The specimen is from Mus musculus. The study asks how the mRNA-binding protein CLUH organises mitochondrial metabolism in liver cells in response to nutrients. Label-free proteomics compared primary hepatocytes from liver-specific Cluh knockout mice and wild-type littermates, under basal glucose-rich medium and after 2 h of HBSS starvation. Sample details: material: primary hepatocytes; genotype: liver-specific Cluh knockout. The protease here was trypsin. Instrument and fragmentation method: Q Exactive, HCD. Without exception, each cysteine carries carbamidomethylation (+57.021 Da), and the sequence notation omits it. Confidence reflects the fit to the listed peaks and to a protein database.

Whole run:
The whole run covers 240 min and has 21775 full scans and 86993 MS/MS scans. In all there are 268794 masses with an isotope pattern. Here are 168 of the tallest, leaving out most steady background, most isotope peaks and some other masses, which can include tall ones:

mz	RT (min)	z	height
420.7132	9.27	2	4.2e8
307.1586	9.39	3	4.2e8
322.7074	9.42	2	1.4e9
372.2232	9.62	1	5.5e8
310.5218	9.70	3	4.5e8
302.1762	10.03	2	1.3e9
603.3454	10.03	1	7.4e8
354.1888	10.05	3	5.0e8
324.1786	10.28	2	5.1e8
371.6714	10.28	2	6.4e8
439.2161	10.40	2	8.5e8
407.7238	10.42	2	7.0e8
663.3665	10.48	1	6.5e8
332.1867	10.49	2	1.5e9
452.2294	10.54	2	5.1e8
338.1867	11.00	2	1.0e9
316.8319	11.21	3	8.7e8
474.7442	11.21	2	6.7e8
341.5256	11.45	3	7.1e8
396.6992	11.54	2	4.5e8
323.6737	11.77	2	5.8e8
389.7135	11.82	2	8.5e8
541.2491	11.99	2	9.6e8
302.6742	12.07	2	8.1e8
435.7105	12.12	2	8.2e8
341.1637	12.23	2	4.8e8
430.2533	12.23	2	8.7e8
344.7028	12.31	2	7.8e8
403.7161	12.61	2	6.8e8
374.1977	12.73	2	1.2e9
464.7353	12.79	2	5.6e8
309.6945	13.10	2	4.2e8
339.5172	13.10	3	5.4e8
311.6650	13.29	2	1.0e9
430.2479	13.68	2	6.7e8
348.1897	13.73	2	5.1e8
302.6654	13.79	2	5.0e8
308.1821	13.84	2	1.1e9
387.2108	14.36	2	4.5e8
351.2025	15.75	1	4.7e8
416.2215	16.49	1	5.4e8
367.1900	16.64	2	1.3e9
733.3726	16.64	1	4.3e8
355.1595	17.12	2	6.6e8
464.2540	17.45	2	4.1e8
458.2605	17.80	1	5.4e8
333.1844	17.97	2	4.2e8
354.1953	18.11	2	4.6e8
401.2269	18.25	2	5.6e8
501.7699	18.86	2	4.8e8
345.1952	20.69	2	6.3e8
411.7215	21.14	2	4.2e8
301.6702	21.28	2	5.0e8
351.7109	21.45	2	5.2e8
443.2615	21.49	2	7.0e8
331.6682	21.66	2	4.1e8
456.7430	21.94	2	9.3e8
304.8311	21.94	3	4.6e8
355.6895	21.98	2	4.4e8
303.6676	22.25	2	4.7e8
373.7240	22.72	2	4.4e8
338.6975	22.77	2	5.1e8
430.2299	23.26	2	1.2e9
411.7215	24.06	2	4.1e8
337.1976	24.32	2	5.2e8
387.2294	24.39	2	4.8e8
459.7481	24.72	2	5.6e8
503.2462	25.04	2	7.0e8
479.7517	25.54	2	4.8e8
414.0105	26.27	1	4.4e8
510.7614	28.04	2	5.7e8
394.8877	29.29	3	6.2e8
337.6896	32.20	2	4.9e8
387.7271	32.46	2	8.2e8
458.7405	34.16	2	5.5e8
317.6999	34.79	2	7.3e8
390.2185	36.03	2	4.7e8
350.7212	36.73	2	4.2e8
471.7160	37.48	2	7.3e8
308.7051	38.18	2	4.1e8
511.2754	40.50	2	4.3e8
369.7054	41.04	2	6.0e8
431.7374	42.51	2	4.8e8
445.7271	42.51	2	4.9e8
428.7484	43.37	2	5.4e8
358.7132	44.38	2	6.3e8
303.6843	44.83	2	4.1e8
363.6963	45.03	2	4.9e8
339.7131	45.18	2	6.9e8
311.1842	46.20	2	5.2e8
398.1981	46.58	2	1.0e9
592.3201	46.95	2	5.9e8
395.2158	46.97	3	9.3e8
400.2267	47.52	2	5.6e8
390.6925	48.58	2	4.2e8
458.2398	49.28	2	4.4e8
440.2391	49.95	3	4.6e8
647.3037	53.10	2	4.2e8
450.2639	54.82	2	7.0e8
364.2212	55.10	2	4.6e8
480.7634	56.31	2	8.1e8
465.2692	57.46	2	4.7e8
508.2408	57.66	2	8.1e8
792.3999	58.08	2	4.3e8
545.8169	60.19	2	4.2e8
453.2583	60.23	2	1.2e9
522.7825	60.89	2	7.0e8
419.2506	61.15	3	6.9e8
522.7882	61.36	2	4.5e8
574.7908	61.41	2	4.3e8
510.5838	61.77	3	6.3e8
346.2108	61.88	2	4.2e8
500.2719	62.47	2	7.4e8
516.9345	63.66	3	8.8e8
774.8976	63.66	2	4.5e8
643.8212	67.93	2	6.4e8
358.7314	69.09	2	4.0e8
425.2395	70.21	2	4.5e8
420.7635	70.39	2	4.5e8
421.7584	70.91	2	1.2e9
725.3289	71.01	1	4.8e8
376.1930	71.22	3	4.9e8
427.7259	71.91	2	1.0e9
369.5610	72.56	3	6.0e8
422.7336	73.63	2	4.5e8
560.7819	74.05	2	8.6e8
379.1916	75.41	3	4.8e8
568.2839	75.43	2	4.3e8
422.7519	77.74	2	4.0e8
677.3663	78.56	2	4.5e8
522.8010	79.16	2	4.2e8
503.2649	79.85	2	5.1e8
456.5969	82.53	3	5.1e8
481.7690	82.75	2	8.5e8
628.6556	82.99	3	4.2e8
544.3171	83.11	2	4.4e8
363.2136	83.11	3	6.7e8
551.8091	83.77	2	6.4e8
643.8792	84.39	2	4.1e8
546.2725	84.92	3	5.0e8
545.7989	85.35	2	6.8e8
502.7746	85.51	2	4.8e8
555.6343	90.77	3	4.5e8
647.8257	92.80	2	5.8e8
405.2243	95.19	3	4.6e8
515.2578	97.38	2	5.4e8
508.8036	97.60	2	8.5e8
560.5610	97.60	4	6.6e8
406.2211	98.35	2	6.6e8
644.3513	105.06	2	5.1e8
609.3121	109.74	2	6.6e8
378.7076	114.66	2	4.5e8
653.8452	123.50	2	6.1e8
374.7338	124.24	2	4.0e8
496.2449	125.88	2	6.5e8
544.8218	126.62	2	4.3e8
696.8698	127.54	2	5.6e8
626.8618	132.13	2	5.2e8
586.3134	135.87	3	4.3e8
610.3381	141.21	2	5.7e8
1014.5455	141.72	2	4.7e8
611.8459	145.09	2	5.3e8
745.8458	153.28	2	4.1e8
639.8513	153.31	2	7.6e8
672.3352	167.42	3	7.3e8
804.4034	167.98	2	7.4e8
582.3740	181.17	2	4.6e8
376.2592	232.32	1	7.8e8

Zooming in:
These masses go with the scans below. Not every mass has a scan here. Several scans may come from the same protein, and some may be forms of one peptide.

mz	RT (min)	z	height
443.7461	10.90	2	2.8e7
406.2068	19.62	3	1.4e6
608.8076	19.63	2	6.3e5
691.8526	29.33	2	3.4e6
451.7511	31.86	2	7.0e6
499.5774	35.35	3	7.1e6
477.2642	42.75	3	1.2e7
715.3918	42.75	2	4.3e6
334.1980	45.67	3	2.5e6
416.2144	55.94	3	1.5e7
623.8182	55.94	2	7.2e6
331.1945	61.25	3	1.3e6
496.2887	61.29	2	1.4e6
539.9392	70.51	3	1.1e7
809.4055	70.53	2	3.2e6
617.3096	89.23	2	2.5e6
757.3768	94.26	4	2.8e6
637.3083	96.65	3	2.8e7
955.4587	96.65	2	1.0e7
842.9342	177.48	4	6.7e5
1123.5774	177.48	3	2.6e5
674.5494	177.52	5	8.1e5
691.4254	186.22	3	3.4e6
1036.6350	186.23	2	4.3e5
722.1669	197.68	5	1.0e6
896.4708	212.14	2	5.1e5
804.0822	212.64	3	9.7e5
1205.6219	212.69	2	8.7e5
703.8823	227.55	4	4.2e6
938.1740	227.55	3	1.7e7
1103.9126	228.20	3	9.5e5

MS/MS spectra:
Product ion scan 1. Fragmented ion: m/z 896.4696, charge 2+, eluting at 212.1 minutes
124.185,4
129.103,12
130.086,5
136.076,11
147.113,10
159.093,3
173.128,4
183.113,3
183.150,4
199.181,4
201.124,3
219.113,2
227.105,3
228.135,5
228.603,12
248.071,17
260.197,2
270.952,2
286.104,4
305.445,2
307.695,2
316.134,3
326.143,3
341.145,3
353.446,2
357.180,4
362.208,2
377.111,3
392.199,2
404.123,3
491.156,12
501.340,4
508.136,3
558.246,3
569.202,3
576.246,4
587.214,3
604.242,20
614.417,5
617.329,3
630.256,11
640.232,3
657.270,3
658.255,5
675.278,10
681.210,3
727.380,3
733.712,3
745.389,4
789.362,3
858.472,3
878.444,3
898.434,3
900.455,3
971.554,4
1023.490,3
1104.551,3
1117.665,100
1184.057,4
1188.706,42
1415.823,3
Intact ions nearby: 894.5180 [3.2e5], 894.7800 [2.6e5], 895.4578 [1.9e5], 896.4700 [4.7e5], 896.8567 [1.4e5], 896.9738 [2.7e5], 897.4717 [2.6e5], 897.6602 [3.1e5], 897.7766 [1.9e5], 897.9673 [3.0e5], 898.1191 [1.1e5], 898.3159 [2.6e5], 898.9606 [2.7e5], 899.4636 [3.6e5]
Peptide matches:
  SCENLAPFSTALQLLK [near certain]
Protein: Aminoacyl tRNA synthase complex-interacting multifunctional protein 2 (Aimp2, Q8R010)
Marked peaks:
129.103	y1-H2O
130.086	y1-NH3
147.113	y1
228.135	internal NL
248.071	b2
260.197	y2
357.180	internal ENL
377.111	b3
404.123	internal CEN
491.156	b4
501.340	y4
576.246	a5
587.214	b5-NH3
604.242	b5
614.417	y5
617.329	internal PFSTAL
657.270	b6-H2O
658.255	b6-NH3
675.278	b6
1117.665	y10
1188.706	y11
1415.823	y13

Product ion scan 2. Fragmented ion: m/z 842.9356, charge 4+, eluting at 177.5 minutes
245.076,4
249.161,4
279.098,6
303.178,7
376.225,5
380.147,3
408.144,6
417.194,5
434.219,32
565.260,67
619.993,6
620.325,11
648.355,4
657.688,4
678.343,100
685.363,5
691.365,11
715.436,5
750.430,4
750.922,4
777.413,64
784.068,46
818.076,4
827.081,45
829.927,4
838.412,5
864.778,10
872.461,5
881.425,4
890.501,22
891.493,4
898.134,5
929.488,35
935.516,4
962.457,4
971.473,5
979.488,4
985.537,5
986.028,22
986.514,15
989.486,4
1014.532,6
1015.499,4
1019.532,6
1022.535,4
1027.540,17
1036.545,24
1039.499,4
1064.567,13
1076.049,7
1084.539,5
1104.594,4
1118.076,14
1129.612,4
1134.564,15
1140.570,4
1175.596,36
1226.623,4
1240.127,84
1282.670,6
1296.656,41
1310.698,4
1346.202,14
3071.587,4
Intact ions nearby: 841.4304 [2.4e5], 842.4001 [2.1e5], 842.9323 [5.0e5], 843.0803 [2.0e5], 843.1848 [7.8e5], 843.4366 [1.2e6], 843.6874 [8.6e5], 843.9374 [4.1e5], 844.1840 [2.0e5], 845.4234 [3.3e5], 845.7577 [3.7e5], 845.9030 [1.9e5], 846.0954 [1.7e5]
Peptide matches:
  AQLGEDIRRIPIHNEDITYDELVLMMQR [very likely]
Protein: TFG protein (Tfg, Q9Z1A1)
Marked peaks:
245.076	internal ED
279.098	internal YD
303.178	y2
380.147	internal TYD
408.144	internal YDE
417.194	y3-NH3
434.219	y3
565.260	y4
619.993	b16 3+
620.325	b16 3+ M+1
657.688	b17 3+
678.343	y5
691.365	b18 3+
750.430	b13 2+
777.413	y6
784.068	b20 3+
827.081	b21 3+
864.778	b22 3+
890.501	y7
929.488	b16 2+
986.028	b17 2+
1019.532	y8
1022.535	b9-NH3
1027.540	b18-H2O 2+
1036.545	b18 2+
1118.076	b19 2+
1134.564	y9
1175.596	b20 2+
1240.127	b21 2+
1296.656	b22 2+
1346.202	b23 2+
Probably co-isolated: YIVFVEGYPLTISGK, 2+, precursor 843.46. Ions: b3 376.225, y7 715.436, y9 935.516, y10 1064.567, b11 1282.670, y12 1310.698

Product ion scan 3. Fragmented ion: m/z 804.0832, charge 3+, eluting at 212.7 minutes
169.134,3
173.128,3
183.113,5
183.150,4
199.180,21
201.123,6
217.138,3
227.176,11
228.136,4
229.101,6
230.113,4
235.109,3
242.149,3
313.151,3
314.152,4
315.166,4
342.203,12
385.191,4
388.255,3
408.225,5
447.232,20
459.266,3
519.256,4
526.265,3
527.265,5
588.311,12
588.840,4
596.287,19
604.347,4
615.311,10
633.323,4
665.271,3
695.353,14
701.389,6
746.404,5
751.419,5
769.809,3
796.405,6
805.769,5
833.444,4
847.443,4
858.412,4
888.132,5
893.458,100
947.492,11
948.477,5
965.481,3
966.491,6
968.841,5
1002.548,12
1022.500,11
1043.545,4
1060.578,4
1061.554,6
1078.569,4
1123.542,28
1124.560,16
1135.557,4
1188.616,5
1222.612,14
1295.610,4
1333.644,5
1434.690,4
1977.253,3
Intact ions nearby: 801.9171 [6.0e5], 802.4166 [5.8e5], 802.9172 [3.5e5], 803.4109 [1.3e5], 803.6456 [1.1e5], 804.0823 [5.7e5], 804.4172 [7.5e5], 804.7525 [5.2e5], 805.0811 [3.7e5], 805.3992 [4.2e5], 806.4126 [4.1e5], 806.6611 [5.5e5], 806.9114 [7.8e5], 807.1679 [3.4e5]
Peptide matches:
  LLDFGSLSNLQVTQ(+0.98)PTVGMNFK [near certain]
Protein: Small ribosomal subunit protein eS17 (Rps17, P63276)
Marked peaks:
173.128	internal SL-CO
183.113	internal SL-H2O
199.180	a2
201.123	internal SL
227.176	b2
228.136	internal NL
242.149	internal LQ
315.166	internal LSN
342.203	b3
408.225	y3
447.232	y8 2+
596.287	y5
615.311	b6-H2O
633.323	b6
695.353	y6
746.404	b7
796.405	y7
833.444	b8
893.458	y8
947.492	b9
1022.500	y9
1043.545	b10-NH3
1060.578	b10
1123.542	y10
1222.612	y11
1333.644	y12-NH3

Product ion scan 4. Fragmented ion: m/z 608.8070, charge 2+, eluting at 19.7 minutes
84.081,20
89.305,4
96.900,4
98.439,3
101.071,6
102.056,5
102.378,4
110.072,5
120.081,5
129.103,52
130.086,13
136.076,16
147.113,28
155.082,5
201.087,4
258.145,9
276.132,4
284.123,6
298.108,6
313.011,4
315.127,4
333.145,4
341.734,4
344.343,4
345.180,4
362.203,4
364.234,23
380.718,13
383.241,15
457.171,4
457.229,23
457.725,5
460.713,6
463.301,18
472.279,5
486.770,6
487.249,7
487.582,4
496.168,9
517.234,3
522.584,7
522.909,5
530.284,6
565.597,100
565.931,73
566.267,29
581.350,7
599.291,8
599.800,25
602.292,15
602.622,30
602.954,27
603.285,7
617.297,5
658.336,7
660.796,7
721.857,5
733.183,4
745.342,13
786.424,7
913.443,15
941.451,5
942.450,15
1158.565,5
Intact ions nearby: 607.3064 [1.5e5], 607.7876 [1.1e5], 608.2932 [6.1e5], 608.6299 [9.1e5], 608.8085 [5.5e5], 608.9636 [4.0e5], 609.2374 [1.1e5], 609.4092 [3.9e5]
Peptide matches:
  EDSVKGEPVEK [near certain]
Protein: SAFB-like transcription modulator (Sltm, Q8CH25)
Marked peaks:
84.081	Imm-K-NH3
102.056	a1
129.103	y1-H2O
130.086	y1-NH3
147.113	y1
258.145	y2-H2O
472.279	y4
486.770	y9 2+
599.800	p-H2O 2+
658.336	y6
745.342	b7
786.424	y7
941.451	b9

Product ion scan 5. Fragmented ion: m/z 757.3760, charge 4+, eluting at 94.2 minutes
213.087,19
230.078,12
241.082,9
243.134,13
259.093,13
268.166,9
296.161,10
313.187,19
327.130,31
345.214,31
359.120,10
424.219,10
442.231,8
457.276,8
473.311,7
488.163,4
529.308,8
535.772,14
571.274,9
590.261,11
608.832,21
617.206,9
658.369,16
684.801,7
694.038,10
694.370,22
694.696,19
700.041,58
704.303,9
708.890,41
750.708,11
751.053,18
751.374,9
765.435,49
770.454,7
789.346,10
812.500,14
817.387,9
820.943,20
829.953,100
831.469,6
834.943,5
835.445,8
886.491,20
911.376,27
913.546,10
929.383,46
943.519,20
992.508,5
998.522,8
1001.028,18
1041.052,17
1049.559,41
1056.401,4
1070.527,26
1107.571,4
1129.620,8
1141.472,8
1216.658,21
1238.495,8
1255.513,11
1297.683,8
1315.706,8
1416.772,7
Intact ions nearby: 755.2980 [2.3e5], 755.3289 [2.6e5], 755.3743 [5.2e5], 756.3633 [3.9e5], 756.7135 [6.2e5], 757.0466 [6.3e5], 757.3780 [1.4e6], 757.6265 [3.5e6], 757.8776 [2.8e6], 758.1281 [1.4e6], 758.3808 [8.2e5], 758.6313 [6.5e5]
Peptide matches:
  QAIEEEGGDPDNIELTVSTDTPNKKPTK [near certain]
Protein: SAFB-like transcription modulator (Sltm, Q8CH25)
Marked peaks:
213.087	internal DP
230.078	internal DN
241.082	internal EE-H2O
243.134	internal IE
259.093	internal EE
296.161	b3-NH3
313.187	b3
327.130	internal PDN
345.214	y3
359.120	internal EGGD
424.219	b4-H2O
442.231	b4
457.276	y8 2+
473.311	y4
571.274	b5
608.832	y11 2+
658.369	y12 2+
700.041	y19 3+
708.890	y13 2+
765.435	y14 2+
812.500	y7
820.943	y15-H2O 2+
829.953	y15 2+
886.491	y16 2+
911.376	b9-H2O
913.546	y8
929.383	b9
943.519	y17 2+
992.508	y18-NH3 2+
1001.028	y18 2+
1041.052	y19-NH3 2+
1049.559	y19 2+
1129.620	y10
1141.472	b11
1216.658	y11
1238.495	b12-NH3
1255.513	b12
1315.706	y12
1416.772	y13

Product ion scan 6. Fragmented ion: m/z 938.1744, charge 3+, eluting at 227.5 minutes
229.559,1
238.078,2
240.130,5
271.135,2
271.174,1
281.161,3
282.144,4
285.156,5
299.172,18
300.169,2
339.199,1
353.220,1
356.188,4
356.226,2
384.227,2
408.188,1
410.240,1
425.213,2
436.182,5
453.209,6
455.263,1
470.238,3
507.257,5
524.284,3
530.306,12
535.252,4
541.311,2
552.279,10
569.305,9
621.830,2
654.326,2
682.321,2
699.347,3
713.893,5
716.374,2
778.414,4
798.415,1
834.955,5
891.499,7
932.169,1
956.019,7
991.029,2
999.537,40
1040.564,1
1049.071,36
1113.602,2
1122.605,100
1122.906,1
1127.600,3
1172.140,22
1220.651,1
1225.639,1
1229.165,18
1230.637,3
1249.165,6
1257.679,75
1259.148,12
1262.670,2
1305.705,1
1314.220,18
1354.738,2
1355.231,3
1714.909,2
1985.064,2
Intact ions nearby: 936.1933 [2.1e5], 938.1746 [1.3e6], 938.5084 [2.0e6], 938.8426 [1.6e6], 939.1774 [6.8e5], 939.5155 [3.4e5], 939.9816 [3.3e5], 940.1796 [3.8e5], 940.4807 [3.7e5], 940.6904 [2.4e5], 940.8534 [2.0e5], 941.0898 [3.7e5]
Peptide matches:
  NALGNVFVSELLEALAQLREDQQVR [near certain]
Protein: Enoyl-CoA hydratase domain-containing protein 2, mitochondrial (Echdc2, Q3TLP5)
Marked peaks:
271.174	a3
281.161	b3-H2O
282.144	b3-NH3
285.156	internal LGN
299.172	b3
384.227	internal LGNV
453.209	b5-NH3
470.238	b5
530.306	y4
541.311	a6
552.279	b6-NH3
569.305	b6
621.830	y10 2+
699.347	b7-NH3
713.893	y12 2+
716.374	b7
778.414	y13 2+
798.415	b8-NH3
834.955	y14 2+
891.499	y15 2+
932.169	p-H2O 3+
956.019	y16 2+
991.029	y17-NH3 2+
999.537	y17 2+
1040.564	y18-NH3 2+
1049.071	y18 2+
1113.602	y19-H2O 2+
1122.605	y19 2+
1172.140	y20 2+
1220.651	y21-NH3 2+
1225.639	y10-NH3
1229.165	y21 2+
1249.165	y22-NH3 2+
1257.679	b12
1305.705	y23-NH3 2+
1314.220	y23 2+

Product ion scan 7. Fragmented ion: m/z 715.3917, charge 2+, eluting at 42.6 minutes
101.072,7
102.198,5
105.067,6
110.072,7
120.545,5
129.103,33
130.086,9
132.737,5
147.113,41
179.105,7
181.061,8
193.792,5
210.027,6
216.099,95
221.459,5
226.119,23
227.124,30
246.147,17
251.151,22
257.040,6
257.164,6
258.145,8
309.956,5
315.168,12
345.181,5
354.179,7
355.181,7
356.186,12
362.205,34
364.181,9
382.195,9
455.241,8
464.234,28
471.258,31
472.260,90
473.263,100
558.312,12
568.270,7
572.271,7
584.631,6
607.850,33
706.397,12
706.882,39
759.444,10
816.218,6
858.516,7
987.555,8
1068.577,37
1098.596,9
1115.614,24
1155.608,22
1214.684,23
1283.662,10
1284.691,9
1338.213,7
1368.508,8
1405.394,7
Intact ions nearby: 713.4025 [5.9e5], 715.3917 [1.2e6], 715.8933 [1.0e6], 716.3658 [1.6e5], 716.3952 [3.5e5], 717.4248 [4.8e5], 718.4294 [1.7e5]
Peptide matches:
  SQVQEVRQLSQK [near certain]
Protein: Diablo IAP-binding mitochondrial protein (Diablo, Q9JIQ3)
Marked peaks:
101.072	Imm-Q
129.103	y1-H2O
130.086	y1-NH3
147.113	y1
216.099	b2
258.145	y2-NH3
315.168	b3
345.181	y3-NH3
362.205	y3
558.312	y9 2+
572.271	b5
607.850	y10 2+
706.397	p-H2O 2+
706.882	p-NH3 2+
759.444	y6
858.516	y7
987.555	y8
1068.577	b9
1098.596	y9-NH3
1115.614	y9
1155.608	b10
1214.684	y10
1283.662	b11

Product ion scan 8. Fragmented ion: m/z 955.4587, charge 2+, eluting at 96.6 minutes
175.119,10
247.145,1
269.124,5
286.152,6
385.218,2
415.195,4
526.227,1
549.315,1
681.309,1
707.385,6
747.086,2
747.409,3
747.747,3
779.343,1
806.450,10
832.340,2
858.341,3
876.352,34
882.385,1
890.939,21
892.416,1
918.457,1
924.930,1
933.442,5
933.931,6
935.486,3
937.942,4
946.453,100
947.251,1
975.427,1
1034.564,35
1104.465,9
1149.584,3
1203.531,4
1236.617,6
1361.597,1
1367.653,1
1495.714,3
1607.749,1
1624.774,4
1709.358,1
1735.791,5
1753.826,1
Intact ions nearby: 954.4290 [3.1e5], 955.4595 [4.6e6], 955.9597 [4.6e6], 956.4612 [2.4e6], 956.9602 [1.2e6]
Peptide matches:
  EREQMSDVEVGTFVQR [near certain]
Protein: Enoyl-CoA hydratase domain-containing protein 2, mitochondrial (Echdc2, Q3TLP5)
Marked peaks:
175.119	y1
247.145	internal FV
269.124	b2-NH3
286.152	b2
385.218	y3-NH3
415.195	b3
526.227	b4-NH3
549.315	y4
681.309	b12 2+
707.385	y6
806.450	y7
858.341	b7-H2O
876.352	b7
890.939	y15 2+
918.457	y8-NH3
935.486	y8
946.453	p-H2O 2+
975.427	b8
1034.564	y9
1104.465	b9
1149.584	y10
1203.531	b10
1236.617	y11
1361.597	b12
1367.653	y12
1495.714	y13
1607.749	b14
1624.774	y14
1735.791	b15

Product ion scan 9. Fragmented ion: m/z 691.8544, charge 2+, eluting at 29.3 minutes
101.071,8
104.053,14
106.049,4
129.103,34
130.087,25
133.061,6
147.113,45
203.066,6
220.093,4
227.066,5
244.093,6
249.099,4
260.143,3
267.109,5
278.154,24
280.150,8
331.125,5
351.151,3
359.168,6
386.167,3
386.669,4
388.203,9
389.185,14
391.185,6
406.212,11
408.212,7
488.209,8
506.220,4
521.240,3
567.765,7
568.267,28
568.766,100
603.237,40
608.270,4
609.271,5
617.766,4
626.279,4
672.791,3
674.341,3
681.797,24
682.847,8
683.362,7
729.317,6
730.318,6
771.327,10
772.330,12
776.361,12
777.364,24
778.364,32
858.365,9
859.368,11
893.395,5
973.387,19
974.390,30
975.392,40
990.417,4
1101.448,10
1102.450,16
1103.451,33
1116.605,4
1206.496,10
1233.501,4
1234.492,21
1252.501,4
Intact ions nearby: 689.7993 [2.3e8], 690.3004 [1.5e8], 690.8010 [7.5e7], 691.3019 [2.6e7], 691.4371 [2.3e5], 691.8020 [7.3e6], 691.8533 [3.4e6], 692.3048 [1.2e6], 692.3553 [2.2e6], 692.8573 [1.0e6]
Peptide matches:
  EHSELQNRLEK [toss-up]
Protein: B-cell receptor-associated protein 29 (Bcap29, Q61334), if the peptide is right
Marked peaks:
101.071	Imm-Q
129.103	y1-H2O
130.087	y1-NH3
147.113	y1
249.099	b2-H2O
267.109	b2
682.847	p-H2O 2+
1116.605	y9

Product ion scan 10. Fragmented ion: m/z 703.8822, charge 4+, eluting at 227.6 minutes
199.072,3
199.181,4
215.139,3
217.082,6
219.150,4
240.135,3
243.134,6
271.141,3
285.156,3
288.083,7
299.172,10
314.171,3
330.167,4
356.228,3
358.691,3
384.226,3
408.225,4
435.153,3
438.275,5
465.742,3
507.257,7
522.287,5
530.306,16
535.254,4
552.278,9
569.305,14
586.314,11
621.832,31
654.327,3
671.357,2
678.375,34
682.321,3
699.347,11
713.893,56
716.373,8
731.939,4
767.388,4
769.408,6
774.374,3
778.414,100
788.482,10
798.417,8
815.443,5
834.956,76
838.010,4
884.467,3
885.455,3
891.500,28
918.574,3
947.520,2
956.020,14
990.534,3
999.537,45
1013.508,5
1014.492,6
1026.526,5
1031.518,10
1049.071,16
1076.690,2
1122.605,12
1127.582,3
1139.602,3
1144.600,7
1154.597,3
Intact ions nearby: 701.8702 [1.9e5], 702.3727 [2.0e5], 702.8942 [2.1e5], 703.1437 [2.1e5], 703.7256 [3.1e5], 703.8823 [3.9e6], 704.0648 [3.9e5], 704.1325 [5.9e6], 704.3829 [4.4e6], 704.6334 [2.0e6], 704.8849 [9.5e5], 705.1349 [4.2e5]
The same neutral mass as scan 6, at another charge and at about the same time. The peaks in common include that scan's y12 2+, y13 2+, y14 2+, y15 2+, y16 2+, y17 2+, y18 2+ and y19 2+.
Peptide matches:
  NALGNVFVSELLEALAQLREDQQVR [near certain]
Protein: Enoyl-CoA hydratase domain-containing protein 2, mitochondrial (Echdc2, Q3TLP5)
Marked peaks:
199.072	internal SE-H2O
215.139	internal EL-CO
217.082	internal SE
243.134	internal EL
271.141	internal GNV
285.156	internal LGN
299.172	b3
314.171	internal LEA
330.167	internal SEL
384.226	internal LGNV
465.742	y7 2+
522.287	y8 2+
530.306	y4
552.278	b6-NH3
569.305	b6
586.314	y9 2+
621.832	y10 2+
678.375	y11 2+
699.347	b7-NH3
713.893	y12 2+
716.373	b7
769.408	y13-H2O 2+
774.374	y6
778.414	y13 2+
798.417	b8-NH3
815.443	b8
834.956	y14 2+
884.467	b9-H2O
885.455	b9-NH3
891.500	y15 2+
956.020	y16 2+
990.534	y17-H2O 2+
999.537	y17 2+
1013.508	b10-H2O
1014.492	b10-NH3
1026.526	y8-NH3
1031.518	b10
1049.071	y18 2+
1122.605	y19 2+
1127.582	b11-NH3
1144.600	b11
1154.597	y9-NH3

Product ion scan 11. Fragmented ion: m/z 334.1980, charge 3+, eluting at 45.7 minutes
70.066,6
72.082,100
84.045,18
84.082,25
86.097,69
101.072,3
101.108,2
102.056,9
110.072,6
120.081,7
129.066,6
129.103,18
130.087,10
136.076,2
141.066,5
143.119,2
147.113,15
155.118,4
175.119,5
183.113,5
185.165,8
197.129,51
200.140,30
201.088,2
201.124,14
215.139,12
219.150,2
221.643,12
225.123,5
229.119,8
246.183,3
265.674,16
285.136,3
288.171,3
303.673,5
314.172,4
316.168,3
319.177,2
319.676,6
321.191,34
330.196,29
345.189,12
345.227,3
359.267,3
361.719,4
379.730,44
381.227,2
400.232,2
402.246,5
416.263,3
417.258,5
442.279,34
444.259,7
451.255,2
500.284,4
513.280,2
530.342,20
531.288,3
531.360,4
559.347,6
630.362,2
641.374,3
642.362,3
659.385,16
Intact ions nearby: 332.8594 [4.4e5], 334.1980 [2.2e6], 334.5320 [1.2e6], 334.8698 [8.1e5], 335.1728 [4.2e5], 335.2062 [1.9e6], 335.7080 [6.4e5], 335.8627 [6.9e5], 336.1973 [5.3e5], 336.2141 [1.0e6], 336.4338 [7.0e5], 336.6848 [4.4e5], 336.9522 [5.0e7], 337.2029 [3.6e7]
Peptide matches:
  ELVELRNK [near certain]
Protein: TFG protein (Tfg, Q9Z1A1)
Marked peaks:
72.082	Imm-V
84.045	Imm-E-H2O
84.082	Imm-K-NH3
86.097	Imm-L/I
101.108	Imm-K
102.056	a1
129.103	y1-H2O
130.087	y1-NH3
147.113	y1
201.124	internal VE-CO
215.139	a2
225.123	b2-H2O
229.119	internal VE
265.674	y4 2+
321.191	y5-H2O 2+
330.196	y5 2+
379.730	y6 2+
400.232	y3-NH3
417.258	y3
513.280	internal ELRN
530.342	y4
641.374	y5-H2O
642.362	y5-NH3
659.385	y5

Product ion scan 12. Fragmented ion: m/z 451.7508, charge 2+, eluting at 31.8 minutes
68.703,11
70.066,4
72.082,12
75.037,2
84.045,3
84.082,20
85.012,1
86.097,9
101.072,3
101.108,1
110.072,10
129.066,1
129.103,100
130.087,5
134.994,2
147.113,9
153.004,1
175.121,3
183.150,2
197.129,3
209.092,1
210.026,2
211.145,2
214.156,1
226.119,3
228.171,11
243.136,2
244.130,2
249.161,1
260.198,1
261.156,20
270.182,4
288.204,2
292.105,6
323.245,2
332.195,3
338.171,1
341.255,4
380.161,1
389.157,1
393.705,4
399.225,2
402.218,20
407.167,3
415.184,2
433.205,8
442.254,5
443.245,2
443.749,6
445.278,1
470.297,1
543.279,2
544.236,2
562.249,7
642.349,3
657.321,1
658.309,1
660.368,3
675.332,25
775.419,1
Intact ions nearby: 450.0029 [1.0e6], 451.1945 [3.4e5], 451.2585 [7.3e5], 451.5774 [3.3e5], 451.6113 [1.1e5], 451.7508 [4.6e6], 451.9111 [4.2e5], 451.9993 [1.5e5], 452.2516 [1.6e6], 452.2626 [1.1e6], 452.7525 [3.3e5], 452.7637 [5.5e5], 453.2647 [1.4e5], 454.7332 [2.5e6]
Peptide matches:
  KVLEEER [very likely]
Protein: Tubulin polyglutamylase TTLL6 (Ttll6, A4Q9E8)
Marked peaks:
72.082	Imm-V
84.045	Imm-E-H2O
84.082	Imm-K-NH3
86.097	Imm-L/I
101.108	a1
175.121	y1
211.145	b2-NH3
228.171	b2
323.245	b3-H2O
338.171	y5 2+
341.255	b3
433.205	y3
470.297	b4
544.236	y4-H2O
562.249	y4
657.321	y5-H2O
658.309	y5-NH3
675.332	y5

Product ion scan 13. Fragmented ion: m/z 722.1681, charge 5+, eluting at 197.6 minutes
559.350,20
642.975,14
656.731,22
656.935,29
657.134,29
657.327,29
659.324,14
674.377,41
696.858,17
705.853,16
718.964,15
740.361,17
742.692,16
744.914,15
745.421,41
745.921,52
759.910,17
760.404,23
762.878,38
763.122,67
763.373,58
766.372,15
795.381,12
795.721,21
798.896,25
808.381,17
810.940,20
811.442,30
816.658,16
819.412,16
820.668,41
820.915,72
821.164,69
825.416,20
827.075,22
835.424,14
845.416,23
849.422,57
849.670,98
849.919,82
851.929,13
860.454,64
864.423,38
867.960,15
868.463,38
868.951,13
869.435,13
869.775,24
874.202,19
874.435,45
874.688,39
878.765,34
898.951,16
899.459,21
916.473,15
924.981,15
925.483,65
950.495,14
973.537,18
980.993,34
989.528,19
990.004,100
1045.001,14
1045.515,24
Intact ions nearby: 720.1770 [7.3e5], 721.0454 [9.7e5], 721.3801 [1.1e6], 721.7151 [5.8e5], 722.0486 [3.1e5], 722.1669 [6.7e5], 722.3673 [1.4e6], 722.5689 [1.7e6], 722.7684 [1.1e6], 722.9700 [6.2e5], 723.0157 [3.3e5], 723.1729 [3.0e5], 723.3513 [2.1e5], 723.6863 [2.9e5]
Peptide matches:
  LVDPERDMSLRLNEQYEHASIHLWDLLEGK [very likely]
Protein: Caprin-1 (Caprin1, Q60865)
Marked peaks:
559.350	y5
656.731	y27 5+
656.935	y27 5+ M+1
657.134	y27 5+ M+2
674.377	y6
742.692	b18 3+
759.910	y13 2+
766.372	b19 3+
795.381	b20 3+
795.721	b20 3+ M+1
808.381	b7-NH3
825.416	b7
860.454	y7
878.765	b22 3+
898.951	b15 2+
899.459	b15 2+ M+1
916.473	b23 3+
973.537	y8
1045.001	b17 2+

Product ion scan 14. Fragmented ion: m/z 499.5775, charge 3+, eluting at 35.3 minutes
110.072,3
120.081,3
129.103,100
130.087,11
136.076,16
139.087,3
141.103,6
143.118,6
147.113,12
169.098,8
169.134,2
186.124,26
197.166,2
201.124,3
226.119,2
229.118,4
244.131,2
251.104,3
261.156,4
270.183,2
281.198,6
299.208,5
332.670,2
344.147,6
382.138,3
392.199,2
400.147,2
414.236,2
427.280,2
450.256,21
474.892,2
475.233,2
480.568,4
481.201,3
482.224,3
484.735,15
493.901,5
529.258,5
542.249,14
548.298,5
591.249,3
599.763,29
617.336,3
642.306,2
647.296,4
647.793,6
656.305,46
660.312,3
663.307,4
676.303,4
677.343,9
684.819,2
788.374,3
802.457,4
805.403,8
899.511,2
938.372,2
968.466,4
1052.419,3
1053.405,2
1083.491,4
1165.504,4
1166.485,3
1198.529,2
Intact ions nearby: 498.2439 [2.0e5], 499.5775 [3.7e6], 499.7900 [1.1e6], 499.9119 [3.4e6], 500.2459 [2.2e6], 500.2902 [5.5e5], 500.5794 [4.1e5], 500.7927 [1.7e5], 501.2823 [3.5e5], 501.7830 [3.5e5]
Peptide matches:
  GKLDDYQERMNK [near certain]
Protein: Caprin-1 (Caprin1, Q60865)
Marked peaks:
129.103	y1-H2O
130.087	y1-NH3
136.076	Imm-Y
141.103	b3-H2O 2+
147.113	y1
169.098	b2-NH3
186.124	b2
201.124	internal LD-CO
229.118	internal LD
244.131	y2-NH3
261.156	y2
281.198	b3-H2O
299.208	b3
344.147	internal LDD
392.199	y3
414.236	b4
480.568	y11 3+
484.735	y7 2+
493.901	p-NH3 3+
529.258	b5
542.249	y8 2+
548.298	y4
591.249	y9-NH3 2+
599.763	y9 2+
647.296	y10-H2O 2+
647.793	y10-NH3 2+
656.305	y10 2+
660.312	y5-NH3
677.343	y5
788.374	y6-NH3
805.403	y6
968.466	y7
1083.491	y8
1198.529	y9

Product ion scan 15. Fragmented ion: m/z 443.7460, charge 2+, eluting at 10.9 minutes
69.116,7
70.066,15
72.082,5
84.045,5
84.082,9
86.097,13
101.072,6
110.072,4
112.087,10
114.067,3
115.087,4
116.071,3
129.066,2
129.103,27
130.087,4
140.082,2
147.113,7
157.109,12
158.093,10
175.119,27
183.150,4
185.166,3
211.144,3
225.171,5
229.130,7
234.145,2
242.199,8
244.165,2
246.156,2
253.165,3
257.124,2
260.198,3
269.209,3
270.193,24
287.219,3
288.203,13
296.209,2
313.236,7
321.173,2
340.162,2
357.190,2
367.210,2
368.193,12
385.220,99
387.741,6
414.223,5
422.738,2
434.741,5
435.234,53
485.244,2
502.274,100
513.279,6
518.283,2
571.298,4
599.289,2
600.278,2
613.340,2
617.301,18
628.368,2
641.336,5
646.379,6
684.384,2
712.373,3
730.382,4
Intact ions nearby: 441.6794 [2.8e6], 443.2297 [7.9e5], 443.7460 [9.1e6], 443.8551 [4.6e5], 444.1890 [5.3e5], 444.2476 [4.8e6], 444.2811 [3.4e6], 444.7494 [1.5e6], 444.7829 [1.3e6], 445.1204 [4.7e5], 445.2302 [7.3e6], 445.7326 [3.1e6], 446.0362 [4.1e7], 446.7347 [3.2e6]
Peptide matches:
  RLN(+0.98)GAQAR [near certain]
Protein: Enoyl-CoA hydratase domain-containing protein 2, mitochondrial (Echdc2, Q3TLP5)
Marked peaks:
84.045	Imm-Q-NH3
86.097	Imm-L/I
101.072	Imm-Q
112.087	Imm-R-NH3
129.066	internal GA
157.109	y1-H2O
158.093	y1-NH3
175.119	y1
229.130	y2-NH3
242.199	a2
246.156	y2
253.165	b2-NH3
257.124	internal GAQ
270.193	b2
321.173	b6 2+
357.190	y3-NH3
367.210	b3-H2O
368.193	b3-NH3
385.220	b3
434.741	p-H2O 2+
435.234	p-NH3 2+
485.244	y5-NH3
502.274	y5
513.279	b5
600.278	y6-NH3
613.340	a6
617.301	y6
641.336	b6
684.384	a7
712.373	b7
730.382	y7

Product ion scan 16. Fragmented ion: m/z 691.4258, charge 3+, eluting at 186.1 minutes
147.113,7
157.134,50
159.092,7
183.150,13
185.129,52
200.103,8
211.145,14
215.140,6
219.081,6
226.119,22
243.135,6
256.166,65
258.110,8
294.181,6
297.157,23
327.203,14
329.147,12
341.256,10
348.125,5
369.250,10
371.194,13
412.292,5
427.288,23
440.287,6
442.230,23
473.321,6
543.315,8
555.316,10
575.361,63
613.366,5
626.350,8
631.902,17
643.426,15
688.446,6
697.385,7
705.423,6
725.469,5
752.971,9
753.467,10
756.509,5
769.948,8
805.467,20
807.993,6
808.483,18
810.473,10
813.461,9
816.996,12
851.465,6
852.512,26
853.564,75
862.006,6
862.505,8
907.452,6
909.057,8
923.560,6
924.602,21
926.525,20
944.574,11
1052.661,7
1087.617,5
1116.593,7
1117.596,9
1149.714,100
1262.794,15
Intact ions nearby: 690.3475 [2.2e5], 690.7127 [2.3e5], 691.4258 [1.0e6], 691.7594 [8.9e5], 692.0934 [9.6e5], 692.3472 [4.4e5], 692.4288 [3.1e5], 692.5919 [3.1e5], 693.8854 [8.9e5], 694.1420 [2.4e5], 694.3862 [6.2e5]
Peptide matches:
  ALALAQEILPQAPIAVRLGK [near certain]
Protein: Enoyl-CoA hydratase domain-containing protein 2, mitochondrial (Echdc2, Q3TLP5)
Marked peaks:
147.113	y1
157.134	a2
183.150	internal LP-CO
185.129	b2
200.103	internal AQ
211.145	internal LP
215.140	internal EI-CO
226.119	internal PQ
243.135	internal EI
256.166	b3
258.110	internal QE
297.157	internal PQA
329.147	internal AQE
341.256	a4
369.250	b4
371.194	internal QEI
412.292	a5
427.288	y8 2+
440.287	b5
442.230	internal LAQE
473.321	y4
575.361	y11 2+
631.902	y12 2+
643.426	y6
688.446	y13 2+
697.385	b7
752.971	y14 2+
753.467	y14 2+ M+1
756.509	y7
807.993	y15-H2O 2+
808.483	y15-NH3 2+
810.473	b8
816.996	y15 2+
852.512	y16 2+
853.564	y8
909.057	y17 2+
923.560	b9
924.602	y9
944.574	y18 2+
1052.661	y10
1149.714	y11
1262.794	y12

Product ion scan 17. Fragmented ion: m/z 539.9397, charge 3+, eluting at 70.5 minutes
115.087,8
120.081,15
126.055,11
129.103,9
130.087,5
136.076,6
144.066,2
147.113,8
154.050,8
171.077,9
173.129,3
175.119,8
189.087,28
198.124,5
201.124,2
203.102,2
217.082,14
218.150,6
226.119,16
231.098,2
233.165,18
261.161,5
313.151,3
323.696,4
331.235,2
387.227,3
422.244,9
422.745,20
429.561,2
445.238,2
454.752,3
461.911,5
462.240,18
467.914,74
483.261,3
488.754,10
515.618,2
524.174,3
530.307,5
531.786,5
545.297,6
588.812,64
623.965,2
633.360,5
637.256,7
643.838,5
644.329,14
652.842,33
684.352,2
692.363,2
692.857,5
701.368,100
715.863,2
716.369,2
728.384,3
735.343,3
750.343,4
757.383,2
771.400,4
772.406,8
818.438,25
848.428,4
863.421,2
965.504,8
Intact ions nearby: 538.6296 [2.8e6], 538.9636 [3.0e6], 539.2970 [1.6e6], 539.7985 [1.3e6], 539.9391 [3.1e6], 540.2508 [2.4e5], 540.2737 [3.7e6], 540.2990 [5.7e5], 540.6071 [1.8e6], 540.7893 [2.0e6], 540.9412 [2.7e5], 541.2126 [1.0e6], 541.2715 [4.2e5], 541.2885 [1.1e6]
Peptide matches:
  SEPQSLSNEALMRR [near certain]
Protein: Diablo IAP-binding mitochondrial protein (Diablo, Q9JIQ3)
Marked peaks:
173.129	internal SL-CO
175.119	y1
189.087	a2
198.124	internal PQ-CO
201.124	internal SL
217.082	b2
226.119	internal PQ
313.151	internal PQS
323.696	y5 2+
445.238	y7 2+
467.914	y12 3+
488.754	y8 2+
545.297	y9 2+
588.812	y10 2+
643.838	y11-H2O 2+
644.329	y11-NH3 2+
652.842	y11 2+
692.363	y12-H2O 2+
692.857	y12-NH3 2+
701.368	y12 2+
757.383	y13-NH3 2+

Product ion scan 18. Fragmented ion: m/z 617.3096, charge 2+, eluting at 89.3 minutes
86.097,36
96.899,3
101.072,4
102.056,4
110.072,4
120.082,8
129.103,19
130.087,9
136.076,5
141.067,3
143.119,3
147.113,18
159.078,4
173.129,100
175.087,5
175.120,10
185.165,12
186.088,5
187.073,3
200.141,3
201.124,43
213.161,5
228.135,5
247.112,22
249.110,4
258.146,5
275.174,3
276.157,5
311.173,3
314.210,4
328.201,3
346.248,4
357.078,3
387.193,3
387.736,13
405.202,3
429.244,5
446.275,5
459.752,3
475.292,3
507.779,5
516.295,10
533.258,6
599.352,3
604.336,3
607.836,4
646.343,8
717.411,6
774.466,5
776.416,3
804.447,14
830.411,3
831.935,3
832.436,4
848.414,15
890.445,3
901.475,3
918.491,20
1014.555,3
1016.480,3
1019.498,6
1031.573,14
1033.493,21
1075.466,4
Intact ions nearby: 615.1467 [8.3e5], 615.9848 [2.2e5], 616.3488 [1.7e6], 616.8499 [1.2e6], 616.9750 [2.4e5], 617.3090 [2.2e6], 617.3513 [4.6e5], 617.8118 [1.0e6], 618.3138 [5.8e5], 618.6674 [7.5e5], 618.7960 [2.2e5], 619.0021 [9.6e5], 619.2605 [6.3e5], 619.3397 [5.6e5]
Peptide matches: unassigned

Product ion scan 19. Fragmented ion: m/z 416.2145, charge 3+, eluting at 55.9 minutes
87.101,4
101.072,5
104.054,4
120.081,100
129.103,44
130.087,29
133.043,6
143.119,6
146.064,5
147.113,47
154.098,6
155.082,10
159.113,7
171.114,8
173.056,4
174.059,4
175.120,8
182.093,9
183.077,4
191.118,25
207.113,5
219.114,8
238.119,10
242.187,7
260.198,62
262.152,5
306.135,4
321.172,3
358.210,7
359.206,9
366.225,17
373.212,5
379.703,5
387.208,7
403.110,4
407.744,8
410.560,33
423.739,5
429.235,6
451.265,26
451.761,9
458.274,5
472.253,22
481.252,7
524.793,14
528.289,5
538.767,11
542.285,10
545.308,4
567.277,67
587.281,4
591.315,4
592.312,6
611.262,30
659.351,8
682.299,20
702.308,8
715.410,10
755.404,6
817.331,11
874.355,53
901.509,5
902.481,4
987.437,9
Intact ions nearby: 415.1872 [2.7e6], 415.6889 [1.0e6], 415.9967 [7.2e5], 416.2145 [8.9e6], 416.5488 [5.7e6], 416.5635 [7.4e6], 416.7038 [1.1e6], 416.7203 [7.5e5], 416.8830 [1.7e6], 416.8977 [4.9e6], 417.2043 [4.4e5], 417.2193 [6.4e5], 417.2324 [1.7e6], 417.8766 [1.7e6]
Peptide matches:
  LGDDDVRTDLK [near certain]
Protein: Caprin-1 (Caprin1, Q60865)
Marked peaks:
129.103	y1-H2O
130.087	y1-NH3
143.119	a2
147.113	y1
171.114	b2
242.187	y2-H2O
260.198	y2
321.172	y8 3+
366.225	y6 2+
403.110	internal GDDD
423.739	y7 2+
472.253	y8-H2O 2+
481.252	y8 2+
538.767	y9 2+
567.277	y10 2+
987.437	b9

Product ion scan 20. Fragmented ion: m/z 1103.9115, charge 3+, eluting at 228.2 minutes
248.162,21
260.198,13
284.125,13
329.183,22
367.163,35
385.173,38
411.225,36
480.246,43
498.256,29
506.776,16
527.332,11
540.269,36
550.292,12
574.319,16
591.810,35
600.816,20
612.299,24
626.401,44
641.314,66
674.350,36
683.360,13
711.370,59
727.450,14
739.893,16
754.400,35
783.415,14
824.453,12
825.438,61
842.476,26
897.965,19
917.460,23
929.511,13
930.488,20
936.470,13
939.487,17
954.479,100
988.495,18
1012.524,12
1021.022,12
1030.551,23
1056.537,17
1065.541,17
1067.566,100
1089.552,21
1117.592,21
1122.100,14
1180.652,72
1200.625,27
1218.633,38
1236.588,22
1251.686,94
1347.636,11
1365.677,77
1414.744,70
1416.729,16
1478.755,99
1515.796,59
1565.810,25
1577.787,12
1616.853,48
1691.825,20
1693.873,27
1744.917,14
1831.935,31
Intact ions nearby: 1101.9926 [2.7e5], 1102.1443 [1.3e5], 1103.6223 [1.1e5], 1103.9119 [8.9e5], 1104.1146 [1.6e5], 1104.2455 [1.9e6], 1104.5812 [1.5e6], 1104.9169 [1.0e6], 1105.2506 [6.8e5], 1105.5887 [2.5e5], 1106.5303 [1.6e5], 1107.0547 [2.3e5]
Peptide matches:
  RAVSLVTDSTSTFLSQTTYALIEAITEYTK [near certain]
Protein: Diablo IAP-binding mitochondrial protein (Diablo, Q9JIQ3)
Marked peaks:
248.162	y2
329.183	internal LSQ
411.225	y3
506.776	b10-H2O 2+
527.332	b5
540.269	y4
550.292	b11-H2O 2+
600.816	b12-H2O 2+
626.401	b6
641.314	y5
674.350	b13-H2O 2+
683.360	b13 2+
727.450	b7
739.893	b14 2+
754.400	y6
783.415	b15 2+
824.453	b8-H2O
825.438	y7
842.476	b8
897.965	b17 2+
929.511	b9
936.470	y8-H2O
939.487	b18-H2O 2+
954.479	y8
1021.022	b19-H2O 2+
1030.551	b10
1056.537	b20-H2O 2+
1065.541	b20 2+
1067.566	y9
1117.592	b11
1122.100	b21 2+
1180.652	y10
1200.625	b12-H2O
1218.633	b12
1251.686	y11
1414.744	y12
1515.796	y13
1565.810	b15
1616.853	y14
1693.873	b16
1744.917	y15
1831.935	y16

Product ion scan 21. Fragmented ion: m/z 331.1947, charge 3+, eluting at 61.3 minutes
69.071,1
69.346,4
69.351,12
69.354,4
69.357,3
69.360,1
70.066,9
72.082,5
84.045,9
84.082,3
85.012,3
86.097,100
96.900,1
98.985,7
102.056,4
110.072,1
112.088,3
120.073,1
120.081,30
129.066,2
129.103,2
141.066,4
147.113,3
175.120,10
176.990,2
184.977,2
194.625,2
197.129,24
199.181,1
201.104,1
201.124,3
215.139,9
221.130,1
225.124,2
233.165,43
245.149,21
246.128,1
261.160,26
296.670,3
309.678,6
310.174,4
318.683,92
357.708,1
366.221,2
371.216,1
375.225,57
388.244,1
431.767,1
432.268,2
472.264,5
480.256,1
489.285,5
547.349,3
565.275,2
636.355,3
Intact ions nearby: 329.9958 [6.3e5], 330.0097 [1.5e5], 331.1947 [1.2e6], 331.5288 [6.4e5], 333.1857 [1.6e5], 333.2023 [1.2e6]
Peptide matches:
  ELIFTGRR [near certain]
Protein: Enoyl-CoA hydratase domain-containing protein 2, mitochondrial (Echdc2, Q3TLP5)
Marked peaks:
84.045	Imm-E-H2O
86.097	Imm-L/I
102.056	a1
112.088	Imm-R-NH3
120.081	Imm-F
175.120	y1
194.625	y3 2+
215.139	a2
225.124	b2-H2O
233.165	internal IF-CO
245.149	y4 2+
261.160	internal IF
309.678	y5-H2O 2+
318.683	y5 2+
366.221	y6-H2O 2+
371.216	y3-NH3
375.225	y6 2+
388.244	y3
431.767	y7 2+
472.264	y4-NH3
489.285	y4
636.355	y5

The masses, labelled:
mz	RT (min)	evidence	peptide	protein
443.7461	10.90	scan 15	RLN(+0.98)GAQAR	Echdc2
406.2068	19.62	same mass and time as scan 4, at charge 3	EDSVKGEPVEK	Sltm
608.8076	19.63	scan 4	EDSVKGEPVEK	Sltm
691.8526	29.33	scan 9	EHSELQNRLEK (uncertain)	Bcap29, if the peptide is right
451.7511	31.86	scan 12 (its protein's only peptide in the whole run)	KVLEEER	Ttll6 (rests on one peptide)
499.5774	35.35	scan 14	GKLDDYQERMNK	Caprin1
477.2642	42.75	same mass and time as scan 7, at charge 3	SQVQEVRQLSQK	Diablo
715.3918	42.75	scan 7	SQVQEVRQLSQK	Diablo
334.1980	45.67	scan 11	ELVELRNK	Tfg
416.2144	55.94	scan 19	LGDDDVRTDLK	Caprin1
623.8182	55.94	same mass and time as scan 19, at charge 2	LGDDDVRTDLK	Caprin1
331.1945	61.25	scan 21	ELIFTGRR	Echdc2
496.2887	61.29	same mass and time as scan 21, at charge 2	ELIFTGRR	Echdc2
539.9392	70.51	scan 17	SEPQSLSNEALMRR	Diablo
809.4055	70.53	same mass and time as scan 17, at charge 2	SEPQSLSNEALMRR	Diablo
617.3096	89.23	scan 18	unlabelled	-
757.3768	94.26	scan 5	QAIEEEGGDPDNIELTVSTDTPNKKPTK	Sltm
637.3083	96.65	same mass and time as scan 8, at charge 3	EREQMSDVEVGTFVQR	Echdc2
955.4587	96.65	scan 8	EREQMSDVEVGTFVQR	Echdc2
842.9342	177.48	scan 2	AQLGEDIRRIPIHNEDITYDELVLMMQR	Tfg
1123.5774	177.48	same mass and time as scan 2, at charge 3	AQLGEDIRRIPIHNEDITYDELVLMMQR	Tfg
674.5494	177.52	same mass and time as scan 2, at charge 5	AQLGEDIRRIPIHNEDITYDELVLMMQR	Tfg
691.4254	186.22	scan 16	ALALAQEILPQAPIAVRLGK	Echdc2
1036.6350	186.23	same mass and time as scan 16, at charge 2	ALALAQEILPQAPIAVRLGK	Echdc2
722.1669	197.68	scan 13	LVDPERDMSLRLNEQYEHASIHLWDLLEGK	Caprin1
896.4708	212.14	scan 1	SCENLAPFSTALQLLK	Aimp2
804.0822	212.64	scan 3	LLDFGSLSNLQVTQ(+0.98)PTVGMNFK	Rps17
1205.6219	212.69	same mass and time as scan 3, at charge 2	LLDFGSLSNLQVTQ(+0.98)PTVGMNFK	Rps17
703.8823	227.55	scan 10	NALGNVFVSELLEALAQLREDQQVR	Echdc2
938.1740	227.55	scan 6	NALGNVFVSELLEALAQLREDQQVR	Echdc2
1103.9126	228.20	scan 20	RAVSLVTDSTSTFLSQTTYALIEAITEYTK	Diablo

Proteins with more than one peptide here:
- Scans 2 and 11: 2 peptides of TFG protein (Tfg, Q9Z1A1). These scans cover residues 15-42 and 108-115 of its 397 residues.
- Scans 4 and 5: 2 peptides of SAFB-like transcription modulator (Sltm, Q8CH25). These scans cover residues 54-81 and 309-319 of its 1031 residues.
- Scans 6, 8, 10, 15, 16 and 21: 5 peptides of Enoyl-CoA hydratase domain-containing protein 2, mitochondrial (Echdc2, Q3TLP5). These scans cover residues 58-82, 102-117, 192-206 and 228-247 of its 296 residues.
- Scans 7, 17 and 20: 3 peptides of Diablo IAP-binding mitochondrial protein (Diablo, Q9JIQ3). These scans cover residues 61-103 and 190-201 of its 237 residues.
- Scans 13, 14 and 19: 3 peptides of Caprin-1 (Caprin1, Q60865). These scans cover residues 71-82, 157-167 and 190-219 of its 707 residues.